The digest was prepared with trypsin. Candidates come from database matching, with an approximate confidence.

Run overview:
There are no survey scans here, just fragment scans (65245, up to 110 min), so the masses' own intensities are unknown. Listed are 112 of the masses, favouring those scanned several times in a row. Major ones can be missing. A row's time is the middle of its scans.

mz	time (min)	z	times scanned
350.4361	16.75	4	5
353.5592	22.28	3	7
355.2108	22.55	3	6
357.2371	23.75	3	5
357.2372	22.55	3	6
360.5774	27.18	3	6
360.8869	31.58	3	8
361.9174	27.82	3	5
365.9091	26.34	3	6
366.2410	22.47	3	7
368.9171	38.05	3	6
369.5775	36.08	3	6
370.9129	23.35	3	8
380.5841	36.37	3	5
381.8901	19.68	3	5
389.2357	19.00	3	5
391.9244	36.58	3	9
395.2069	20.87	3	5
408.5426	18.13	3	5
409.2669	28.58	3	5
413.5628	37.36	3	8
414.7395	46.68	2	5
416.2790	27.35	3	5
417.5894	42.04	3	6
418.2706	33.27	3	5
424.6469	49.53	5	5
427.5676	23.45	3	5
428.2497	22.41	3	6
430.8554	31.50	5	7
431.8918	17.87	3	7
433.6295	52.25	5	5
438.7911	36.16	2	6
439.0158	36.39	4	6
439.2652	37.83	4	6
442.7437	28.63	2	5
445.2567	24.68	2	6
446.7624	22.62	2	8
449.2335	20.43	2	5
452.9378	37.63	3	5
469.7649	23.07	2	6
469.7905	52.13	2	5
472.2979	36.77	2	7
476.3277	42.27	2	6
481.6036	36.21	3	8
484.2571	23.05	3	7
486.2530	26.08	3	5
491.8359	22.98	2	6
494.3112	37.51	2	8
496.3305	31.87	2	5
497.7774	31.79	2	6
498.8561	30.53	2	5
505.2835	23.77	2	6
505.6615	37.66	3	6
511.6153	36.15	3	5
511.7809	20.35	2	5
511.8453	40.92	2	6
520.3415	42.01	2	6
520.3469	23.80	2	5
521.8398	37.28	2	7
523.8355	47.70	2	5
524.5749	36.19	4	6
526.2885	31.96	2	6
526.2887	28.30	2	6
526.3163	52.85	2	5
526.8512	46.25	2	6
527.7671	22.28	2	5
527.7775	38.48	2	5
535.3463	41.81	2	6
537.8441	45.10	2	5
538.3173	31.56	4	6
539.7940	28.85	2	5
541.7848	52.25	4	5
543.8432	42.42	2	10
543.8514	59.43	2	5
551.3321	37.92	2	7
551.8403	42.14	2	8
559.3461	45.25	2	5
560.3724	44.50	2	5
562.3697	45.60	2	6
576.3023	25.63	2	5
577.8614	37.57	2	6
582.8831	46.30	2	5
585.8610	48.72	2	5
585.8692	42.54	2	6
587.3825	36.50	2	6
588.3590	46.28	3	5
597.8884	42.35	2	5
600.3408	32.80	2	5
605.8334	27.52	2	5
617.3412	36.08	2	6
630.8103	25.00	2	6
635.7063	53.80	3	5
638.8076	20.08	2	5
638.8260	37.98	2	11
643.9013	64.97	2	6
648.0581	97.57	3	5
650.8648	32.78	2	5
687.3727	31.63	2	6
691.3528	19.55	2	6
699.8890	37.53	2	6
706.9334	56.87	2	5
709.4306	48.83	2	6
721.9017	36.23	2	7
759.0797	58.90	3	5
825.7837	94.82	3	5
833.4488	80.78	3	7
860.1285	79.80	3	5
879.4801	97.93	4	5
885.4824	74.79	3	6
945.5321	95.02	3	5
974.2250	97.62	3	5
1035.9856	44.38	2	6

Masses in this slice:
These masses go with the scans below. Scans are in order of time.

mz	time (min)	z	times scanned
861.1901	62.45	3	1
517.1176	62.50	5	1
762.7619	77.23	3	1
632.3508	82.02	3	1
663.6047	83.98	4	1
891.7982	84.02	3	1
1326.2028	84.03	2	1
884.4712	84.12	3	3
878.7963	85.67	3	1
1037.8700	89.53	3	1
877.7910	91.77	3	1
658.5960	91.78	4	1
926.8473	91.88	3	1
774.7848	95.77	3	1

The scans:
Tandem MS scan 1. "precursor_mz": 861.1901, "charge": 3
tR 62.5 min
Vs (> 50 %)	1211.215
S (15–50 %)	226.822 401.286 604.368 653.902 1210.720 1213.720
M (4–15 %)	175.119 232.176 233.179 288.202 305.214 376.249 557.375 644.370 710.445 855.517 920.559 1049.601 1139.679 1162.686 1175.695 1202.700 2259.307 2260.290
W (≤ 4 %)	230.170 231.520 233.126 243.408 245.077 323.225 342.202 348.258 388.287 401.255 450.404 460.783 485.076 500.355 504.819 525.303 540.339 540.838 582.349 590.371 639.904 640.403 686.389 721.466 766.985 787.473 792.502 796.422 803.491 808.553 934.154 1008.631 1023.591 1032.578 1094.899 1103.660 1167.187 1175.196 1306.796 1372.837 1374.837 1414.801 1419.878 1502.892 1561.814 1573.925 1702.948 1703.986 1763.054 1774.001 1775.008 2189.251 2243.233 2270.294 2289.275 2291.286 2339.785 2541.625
Candidates: {"(tmtpro)-AK(tmtpro)AEAQVIIEQANK(tmtpro)R": 0.99}
Ion assignments: 175.119: y1, 305.214: tag ion, 348.258: a1, 376.249: b1, 460.783: y5^2, 504.819: b4^2, 525.303: y6^2, 540.339: b5^2, 540.838: b5^2 M+1, 604.368: b6^2, 653.902: b7^2, 710.445: b8^2, 721.466: y3, 766.985: b9^2, 787.473: y11^2, 792.502: y4, 808.553: b2, 855.517: precursor-NH3^3, 920.559: y5, 1008.631: b4, 1032.578: y6-NH3, 1049.601: y6, 1103.660: y14^2, 1162.686: y7, 1306.796: b7, 1374.837: y9, 1419.878: b8, 1502.892: y10, 1573.925: y11, 1774.001: y13, 1775.008: y13 M+1

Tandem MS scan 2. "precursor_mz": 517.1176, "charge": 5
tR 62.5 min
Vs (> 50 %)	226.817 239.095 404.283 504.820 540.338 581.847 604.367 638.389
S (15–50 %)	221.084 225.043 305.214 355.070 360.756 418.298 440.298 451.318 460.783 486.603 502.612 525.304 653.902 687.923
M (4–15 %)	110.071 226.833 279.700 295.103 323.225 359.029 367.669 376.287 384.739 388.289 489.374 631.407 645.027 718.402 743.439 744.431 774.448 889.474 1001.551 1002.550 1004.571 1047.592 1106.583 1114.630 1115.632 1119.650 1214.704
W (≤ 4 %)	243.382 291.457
Same neutral mass as scan 1, at another charge and at about the same time. The peaks in common include that scan's b4^2, b5^2, b6^2, b7^2, y5^2 and y6^2.
Candidates: {"(tmtpro)-AK(tmtpro)AEAQVIIEQANK(tmtpro)R": 0.99}
Ion assignments: 305.214: tag ion, 440.298: b3^2, 460.783: y5^2, 504.820: b4^2, 525.304: y6^2, 540.338: b5^2, 581.847: y7^2, 604.367: b6^2, 638.389: y8^2, 653.902: b7^2, 687.923: y9^2, 743.439: y10-NH3^2

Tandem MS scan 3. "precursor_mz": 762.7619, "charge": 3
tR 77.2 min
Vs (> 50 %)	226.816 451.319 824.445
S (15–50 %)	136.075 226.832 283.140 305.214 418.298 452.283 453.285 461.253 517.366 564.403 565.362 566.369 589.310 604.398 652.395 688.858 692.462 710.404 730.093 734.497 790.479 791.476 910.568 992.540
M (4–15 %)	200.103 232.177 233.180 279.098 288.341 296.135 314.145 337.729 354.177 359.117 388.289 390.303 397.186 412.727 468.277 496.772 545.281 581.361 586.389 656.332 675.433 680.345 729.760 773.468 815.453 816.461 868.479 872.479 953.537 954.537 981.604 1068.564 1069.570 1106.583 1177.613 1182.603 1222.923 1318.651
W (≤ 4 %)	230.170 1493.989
Candidates: {"(tmtpro)-YLENPANAQAFAQLK(tmtpro)": 0.99}
Ion assignments: 136.075: imm(Y), 283.140: NPA internal, 305.214: tag ion, 314.145: NAQ internal, 354.177: PANA internal, 451.319: y1, 468.277: b1, 564.403: y2, 581.361: b2, 675.433: y3-NH3, 692.462: y3, 710.404: b3, 824.445: b4, 910.568: y5, 981.604: y6, 992.540: b6, 1106.583: b7, 1177.613: b8
Further peaks fit a co-eluting peptide: (tmtpro)-LVSWYDNETGYSNK(tmtpro) (3+, m/z 762.06): 517.366: b2, 565.362: y2, 604.398: b3, 652.395: y3, 790.479: b4, 815.453: y4, 872.479: y5, 953.537: b5, 1068.564: b6, 1182.603: b7

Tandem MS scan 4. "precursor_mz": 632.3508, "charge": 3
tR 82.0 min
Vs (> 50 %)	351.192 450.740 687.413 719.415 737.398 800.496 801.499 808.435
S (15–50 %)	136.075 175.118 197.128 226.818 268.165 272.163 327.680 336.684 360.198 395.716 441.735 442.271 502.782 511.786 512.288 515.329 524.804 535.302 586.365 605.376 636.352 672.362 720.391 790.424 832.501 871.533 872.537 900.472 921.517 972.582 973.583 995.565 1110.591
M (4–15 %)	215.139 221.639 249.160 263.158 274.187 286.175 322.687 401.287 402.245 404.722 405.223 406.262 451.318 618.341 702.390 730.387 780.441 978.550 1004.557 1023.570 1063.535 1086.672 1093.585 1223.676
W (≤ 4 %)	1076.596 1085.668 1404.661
Candidates: {"(tmtpro)-HTEIDYINGFLLR": 0.99}
Ion assignments: 136.075: imm(Y), 175.118: y1, 221.639: b1^2, 263.158: b2-H2O^2, 272.163: b2^2, 327.680: b3-H2O^2, 336.684: b3^2, 401.287: y3, 441.735: b5-H2O^2, 442.271: b1, 450.740: b5^2, 515.329: a2, 605.376: y5, 672.362: b3, 702.390: y6-NH3, 719.415: y6, 832.501: y7, 900.472: b5, 995.565: y8, 1063.535: b6, 1110.591: y9, 1223.676: y10
Further peaks fit a co-eluting peptide: (tmtpro)-TETTALTAITALQVR (3+, m/z 631.70): 274.187: y2, 402.245: y3, 535.302: b2, 586.365: y5, 636.352: b3, 687.413: y6, 737.398: b4, 800.496: y7, 808.435: b5, 871.533: y8, 921.517: b6, 972.582: y9, 1085.668: y10

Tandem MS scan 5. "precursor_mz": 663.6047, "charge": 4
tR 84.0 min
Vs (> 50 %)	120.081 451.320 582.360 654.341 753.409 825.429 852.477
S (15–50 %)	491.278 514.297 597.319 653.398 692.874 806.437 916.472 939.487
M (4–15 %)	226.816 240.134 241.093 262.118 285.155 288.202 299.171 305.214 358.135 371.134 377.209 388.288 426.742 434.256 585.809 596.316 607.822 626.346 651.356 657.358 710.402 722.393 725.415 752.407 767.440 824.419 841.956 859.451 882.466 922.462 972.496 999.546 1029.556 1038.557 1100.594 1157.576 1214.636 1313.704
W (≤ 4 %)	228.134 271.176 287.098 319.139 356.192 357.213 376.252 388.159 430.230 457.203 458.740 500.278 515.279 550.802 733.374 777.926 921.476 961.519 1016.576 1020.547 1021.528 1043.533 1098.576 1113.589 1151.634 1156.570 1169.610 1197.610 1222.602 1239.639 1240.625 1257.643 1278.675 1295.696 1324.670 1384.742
Candidates: {"(tmtpro)-ADYVVFNGSVGSLVGDNAMK(tmtpro)": 0.99}
Ion assignments: 120.081: imm(F), 262.118: FN internal, 287.098: GDN internal, 305.214: tag ion, 319.139: FNG internal, 357.213: VGSL internal, 358.135: GDNA internal, 376.252: b1, 451.320: y1, 491.278: b2, 582.360: y2, 626.346: a3, 653.398: y3, 654.341: b3, 725.415: a4, 753.409: b4, 767.440: y4, 852.477: b5, 882.466: y5, 921.476: y6-H2O, 922.462: y6-NH3, 939.487: y6, 999.546: b6, 1020.547: y7-H2O, 1021.528: y7-NH3, 1038.557: y7, 1113.589: b7, 1151.634: y8, 1239.639: b9-H2O, 1240.625: b9-NH3, 1257.643: b9, 1278.675: y10-NH3, 1295.696: y10
Further peaks fit a co-eluting peptide: (tmtpro)-EYIDFAGGIAVNALGHAHPELR (4+, m/z 664.36): 288.202: y2, 514.297: y4, 597.319: b2, 651.356: y5, 710.402: b3, 722.393: y6, 825.429: b4, 859.451: y7, 916.472: y8, 972.496: b5, 1029.556: y9, 1043.533: b6, 1100.594: y10, 1157.576: b8, 1214.636: y11, 1313.704: y12, 1384.742: y13

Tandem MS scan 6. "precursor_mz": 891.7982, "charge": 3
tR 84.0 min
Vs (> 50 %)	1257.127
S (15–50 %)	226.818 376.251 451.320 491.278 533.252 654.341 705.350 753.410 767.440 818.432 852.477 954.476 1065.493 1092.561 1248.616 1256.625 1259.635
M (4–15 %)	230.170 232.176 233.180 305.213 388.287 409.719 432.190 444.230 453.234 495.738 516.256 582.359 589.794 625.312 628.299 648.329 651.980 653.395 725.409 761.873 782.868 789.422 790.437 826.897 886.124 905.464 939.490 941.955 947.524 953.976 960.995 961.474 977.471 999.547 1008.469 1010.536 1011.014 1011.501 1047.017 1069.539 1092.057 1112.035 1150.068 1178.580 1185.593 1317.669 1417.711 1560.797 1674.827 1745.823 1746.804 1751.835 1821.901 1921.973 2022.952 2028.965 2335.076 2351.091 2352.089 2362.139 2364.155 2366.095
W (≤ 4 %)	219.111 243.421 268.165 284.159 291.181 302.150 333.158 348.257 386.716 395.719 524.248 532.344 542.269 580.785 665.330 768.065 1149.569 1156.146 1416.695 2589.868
Relative to scan 5, this peptide measures about 21.98 Da heavier. The peaks in common include scan 5's b3, b4, b5, b6, y1, y2, y3 and y4. Shifted by that mass: that scan's y6 to 961.474, y10 to 1317.669.
Candidates: {"(tmtpro)-ADYVVFNGSVGSLVGDNAMK(tmtpro) plus a sodium ion in place of a proton (+21.982 Da), site not determined": 0.90}
Ion assignments: 305.213: tag ion, 348.257: a1, 376.251: b1, 451.320: y1, 491.278: b2, 582.359: y2, 653.395: y3, 654.341: b3, 725.409: a4, 753.410: b4, 767.440: y4, 852.477: b5, 886.124: precursor-NH3^3, 960.995: y16^2, 961.474: y6, 999.547: b6, 1092.057: y18^2, 1092.561: y18^2 M+1, 1149.569: y19^2, 1150.068: y19^2 M+1, 1317.669: y10, 1560.797: y13, 1674.827: y14, 1821.901: y15

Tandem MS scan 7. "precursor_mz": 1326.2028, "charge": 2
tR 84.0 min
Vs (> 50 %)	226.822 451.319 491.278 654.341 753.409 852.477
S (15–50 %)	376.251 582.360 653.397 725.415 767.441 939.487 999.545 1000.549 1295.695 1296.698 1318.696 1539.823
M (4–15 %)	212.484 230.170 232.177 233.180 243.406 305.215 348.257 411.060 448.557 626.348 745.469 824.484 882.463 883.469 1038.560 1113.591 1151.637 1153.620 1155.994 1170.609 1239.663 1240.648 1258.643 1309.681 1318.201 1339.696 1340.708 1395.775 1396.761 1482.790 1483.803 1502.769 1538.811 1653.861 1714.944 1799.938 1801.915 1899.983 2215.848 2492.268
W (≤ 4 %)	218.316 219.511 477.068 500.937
Same neutral mass as scan 5, at another charge and at about the same time. Recurring here: scan 5's y2, y3, y4, y5, y6, y7, y8 and y10.
Candidates: {"(tmtpro)-ADYVVFNGSVGSLVGDNAMK(tmtpro)": 0.99}
Ion assignments: 305.215: tag ion, 348.257: a1, 376.251: b1, 451.319: y1, 491.278: b2, 582.360: y2, 626.348: a3, 653.397: y3, 654.341: b3, 725.415: a4, 753.409: b4, 767.441: y4, 824.484: a5, 852.477: b5, 882.463: y5, 939.487: y6, 999.545: b6, 1000.549: b6 M+1, 1038.560: y7, 1113.591: b7, 1151.637: y8, 1170.609: b8, 1295.695: y10, 1538.811: y13, 1799.938: y15

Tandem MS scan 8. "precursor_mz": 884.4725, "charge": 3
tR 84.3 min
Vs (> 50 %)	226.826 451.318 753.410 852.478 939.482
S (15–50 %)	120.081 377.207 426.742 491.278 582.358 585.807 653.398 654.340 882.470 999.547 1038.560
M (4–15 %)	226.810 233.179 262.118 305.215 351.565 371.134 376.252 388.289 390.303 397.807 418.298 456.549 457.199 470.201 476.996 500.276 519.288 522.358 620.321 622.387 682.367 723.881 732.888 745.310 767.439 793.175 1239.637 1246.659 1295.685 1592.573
The same neutral mass as scan 7, in a different charge state and at about the same time. Shared peaks include scan 7's y1, y2, y3, y4, y5, y6, y7 and y10.
Candidates: {"(tmtpro)-ADYVVFNGSVGSLVGDNAMK(tmtpro)": 0.99}
Ion assignments: 120.081: imm(F), 262.118: FN internal, 305.215: tag ion, 376.252: b1, 451.318: y1, 491.278: b2, 582.358: y2, 653.398: y3, 654.340: b3, 732.888: y12-NH3^2, 753.410: b4, 767.439: y4, 852.478: b5, 882.470: y5, 939.482: y6, 999.547: b6, 1038.560: y7, 1239.637: b9-H2O, 1295.685: y10

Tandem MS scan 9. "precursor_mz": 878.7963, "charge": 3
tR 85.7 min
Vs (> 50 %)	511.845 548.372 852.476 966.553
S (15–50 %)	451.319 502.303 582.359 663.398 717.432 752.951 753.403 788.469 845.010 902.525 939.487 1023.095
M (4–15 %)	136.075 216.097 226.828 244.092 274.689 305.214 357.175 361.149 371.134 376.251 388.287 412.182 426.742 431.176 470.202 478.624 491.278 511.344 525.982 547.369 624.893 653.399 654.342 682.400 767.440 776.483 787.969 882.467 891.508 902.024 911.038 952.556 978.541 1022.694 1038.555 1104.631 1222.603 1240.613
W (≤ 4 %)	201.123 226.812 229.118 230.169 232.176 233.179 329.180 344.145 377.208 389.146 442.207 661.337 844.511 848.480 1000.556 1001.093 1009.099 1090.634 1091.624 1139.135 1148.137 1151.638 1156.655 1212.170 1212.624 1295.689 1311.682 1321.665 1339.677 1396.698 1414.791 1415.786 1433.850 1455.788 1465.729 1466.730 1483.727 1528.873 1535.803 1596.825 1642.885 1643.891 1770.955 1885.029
Compared with scan 5, the neutral mass is about 17.02 Da lighter. Recurring here: that scan's y2, y3, y4, y5, y6, y7, y8 and y10. Shifted by that mass: scan 5's b9 to 1240.613.
Candidates: {"(tmtpro)-ADYVVFN(-nh3)GSVGSLVGDNAMK(tmtpro)": 0.70, "none of these": 0.30}
Ion assignments: 136.075: imm(Y), 305.214: tag ion, 376.251: b1, 389.146: FN(-nh3)GS internal, 451.319: y1, 491.278: b2, 582.359: y2, 653.399: y3, 654.342: b3, 753.403: b4, 767.440: y4, 852.476: b5, 882.467: y5, 939.487: y6, 1038.555: y7, 1151.638: y8, 1212.624: a9, 1222.603: b9-H2O, 1240.613: b9, 1295.689: y10, 1311.682: a10, 1321.665: b10-H2O, 1339.677: b10, 1396.698: b11, 1465.729: b12-H2O, 1466.730: b12-H2O M+1, 1483.727: b12, 1596.825: b13

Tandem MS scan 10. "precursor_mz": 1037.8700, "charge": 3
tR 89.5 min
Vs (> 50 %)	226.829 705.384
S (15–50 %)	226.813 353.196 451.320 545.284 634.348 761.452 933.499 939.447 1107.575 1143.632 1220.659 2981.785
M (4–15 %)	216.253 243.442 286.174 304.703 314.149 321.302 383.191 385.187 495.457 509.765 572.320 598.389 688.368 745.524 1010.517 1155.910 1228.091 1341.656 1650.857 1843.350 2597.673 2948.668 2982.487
Candidates: {"(tmtpro)-NSQAPFSAITSVDMNTPLGDYFK(tmtpro)": 0.90}
Ion assignments: 286.174: AIT internal, 383.191: PLGD internal, 451.320: y1, 572.320: y7^2, 598.389: y2, 634.348: b3, 705.384: b4, 761.452: y3, 933.499: y5, 1107.575: b8, 1143.632: y7, 1220.659: b9

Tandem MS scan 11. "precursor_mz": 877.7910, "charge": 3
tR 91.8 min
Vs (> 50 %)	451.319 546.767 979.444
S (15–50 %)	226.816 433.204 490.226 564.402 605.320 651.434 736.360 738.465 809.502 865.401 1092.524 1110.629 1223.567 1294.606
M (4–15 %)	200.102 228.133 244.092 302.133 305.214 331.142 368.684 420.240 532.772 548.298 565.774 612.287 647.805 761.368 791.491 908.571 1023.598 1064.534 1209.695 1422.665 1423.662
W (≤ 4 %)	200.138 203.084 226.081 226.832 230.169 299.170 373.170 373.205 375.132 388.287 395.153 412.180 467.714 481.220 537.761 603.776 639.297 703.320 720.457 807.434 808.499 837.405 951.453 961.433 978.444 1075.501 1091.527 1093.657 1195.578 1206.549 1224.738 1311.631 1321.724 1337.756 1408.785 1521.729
Candidates: {"(tmtpro)-DGAGMENLMAQVSDVASSLK(tmtpro)": 0.99}
Ion assignments: 200.102: AQ internal, 200.138: NL-CO internal, 203.084: MA internal, 226.081: EN-H2O internal, 228.133: NL internal, 244.092: EN internal, 299.170: AQV internal, 302.133: VSD internal, 305.214: tag ion, 331.142: MAQ internal, 373.170: SDVA internal, 375.132: MEN internal, 420.240: b1, 451.319: y1, 548.298: b3, 564.402: y2, 605.320: b4, 651.434: y3, 720.457: y4-H2O, 736.360: b5, 738.465: y4, 791.491: y5-H2O, 809.502: y5, 837.405: a6, 865.401: b6, 908.571: y6, 951.453: a7, 961.433: b7-H2O, 979.444: b7, 1023.598: y7, 1064.534: a8, 1075.501: b8-NH3, 1092.524: b8, 1110.629: y8, 1195.578: a9, 1206.549: b9-NH3, 1209.695: y9, 1223.567: b9, 1294.606: b10, 1337.756: y10, 1408.785: y11, 1422.665: b11, 1423.662: b11 M+1, 1521.729: b12

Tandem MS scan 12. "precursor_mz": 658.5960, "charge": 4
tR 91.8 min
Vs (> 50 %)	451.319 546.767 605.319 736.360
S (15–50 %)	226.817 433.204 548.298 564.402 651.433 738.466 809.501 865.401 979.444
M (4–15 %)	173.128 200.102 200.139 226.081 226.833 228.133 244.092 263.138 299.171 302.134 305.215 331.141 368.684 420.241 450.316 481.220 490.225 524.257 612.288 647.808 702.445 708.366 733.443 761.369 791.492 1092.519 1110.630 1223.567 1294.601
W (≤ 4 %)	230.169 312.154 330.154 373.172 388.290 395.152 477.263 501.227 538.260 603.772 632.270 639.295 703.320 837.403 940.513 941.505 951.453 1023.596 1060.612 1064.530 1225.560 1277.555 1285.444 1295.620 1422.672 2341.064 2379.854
The same neutral mass as scan 11, in a different charge state and at about the same time. Recurring here: scan 11's b11, y1, y2, y3, y4, y5, y7 and y8.
Candidates: {"(tmtpro)-DGAGMENLMAQVSDVASSLK(tmtpro)": 0.99}
Ion assignments: 200.102: AQ internal, 200.139: NL-CO internal, 226.081: EN-H2O internal, 228.133: NL internal, 244.092: EN internal, 299.171: AQV internal, 302.134: VSD internal, 305.215: tag ion, 331.141: MAQ internal, 373.172: SDVA internal, 420.241: b1, 451.319: y1, 477.263: b2, 548.298: b3, 564.402: y2, 605.319: b4, 651.433: y3, 708.366: a5, 736.360: b5, 738.466: y4, 791.492: y5-H2O, 809.501: y5, 837.403: a6, 865.401: b6, 951.453: a7, 979.444: b7, 1023.596: y7, 1064.530: a8, 1092.519: b8, 1110.630: y8, 1223.567: b9, 1294.601: b10, 1422.672: b11

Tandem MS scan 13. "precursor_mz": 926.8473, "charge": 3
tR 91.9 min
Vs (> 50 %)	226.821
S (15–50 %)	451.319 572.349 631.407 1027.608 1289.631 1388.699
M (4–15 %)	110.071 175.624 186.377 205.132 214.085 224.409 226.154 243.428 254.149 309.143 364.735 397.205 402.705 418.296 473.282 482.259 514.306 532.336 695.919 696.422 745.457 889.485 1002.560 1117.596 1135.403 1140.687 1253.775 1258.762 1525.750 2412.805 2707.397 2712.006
Candidates: {"(tmtpro)-LNVPIGEILHVGDDLTTDVGGAIR": 0.99}
Ion assignments: 110.071: imm(H), 397.205: PIGE internal, 418.296: b1, 473.282: y5, 532.336: b2, 572.349: y6, 631.407: b3, 695.919: b10^2, 696.422: b10^2 M+1, 745.457: b11^2, 1002.560: y10, 1027.608: b7, 1117.596: y11, 1140.687: b8, 1253.775: b9, 1289.631: y13, 1388.699: y14, 1525.750: y15

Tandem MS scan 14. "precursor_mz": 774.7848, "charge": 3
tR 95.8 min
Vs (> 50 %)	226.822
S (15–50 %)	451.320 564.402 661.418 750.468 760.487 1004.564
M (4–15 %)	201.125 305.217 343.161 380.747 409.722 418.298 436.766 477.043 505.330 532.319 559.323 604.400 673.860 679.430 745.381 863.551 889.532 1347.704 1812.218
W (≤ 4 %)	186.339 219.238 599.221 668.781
Candidates: {"(tmtpro)-LSVGVEDLNDLIADLK(tmtpro)": 0.99}
Ion assignments: 343.161: DLN internal, 418.298: b1, 451.320: y1, 505.330: b2, 564.402: y2, 604.400: b3, 661.418: b4, 679.430: y3, 750.468: y4, 760.487: b5, 863.551: y5, 889.532: b6, 1004.564: b7

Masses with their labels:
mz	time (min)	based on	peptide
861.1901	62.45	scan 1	(tmtpro)-AK(tmtpro)AEAQVIIEQANK(tmtpro)R
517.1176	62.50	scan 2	(tmtpro)-AK(tmtpro)AEAQVIIEQANK(tmtpro)R
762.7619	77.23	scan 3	(tmtpro)-YLENPANAQAFAQLK(tmtpro)
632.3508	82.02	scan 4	(tmtpro)-HTEIDYINGFLLR
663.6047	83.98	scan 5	(tmtpro)-ADYVVFNGSVGSLVGDNAMK(tmtpro)
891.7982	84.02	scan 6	(tmtpro)-ADYVVFNGSVGSLVGDNAMK(tmtpro) and a sodium ion in place of a proton (+21.982 Da), position not fixed by the fragments
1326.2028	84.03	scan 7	(tmtpro)-ADYVVFNGSVGSLVGDNAMK(tmtpro)
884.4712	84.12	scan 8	(tmtpro)-ADYVVFNGSVGSLVGDNAMK(tmtpro)
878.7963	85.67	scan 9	(tmtpro)-ADYVVFN(-nh3)GSVGSLVGDNAMK(tmtpro) (uncertain)
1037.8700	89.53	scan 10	(tmtpro)-NSQAPFSAITSVDMNTPLGDYFK(tmtpro)
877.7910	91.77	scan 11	(tmtpro)-DGAGMENLMAQVSDVASSLK(tmtpro)
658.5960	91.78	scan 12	(tmtpro)-DGAGMENLMAQVSDVASSLK(tmtpro)
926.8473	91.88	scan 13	(tmtpro)-LNVPIGEILHVGDDLTTDVGGAIR
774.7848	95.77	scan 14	(tmtpro)-LSVGVEDLNDLIADLK(tmtpro)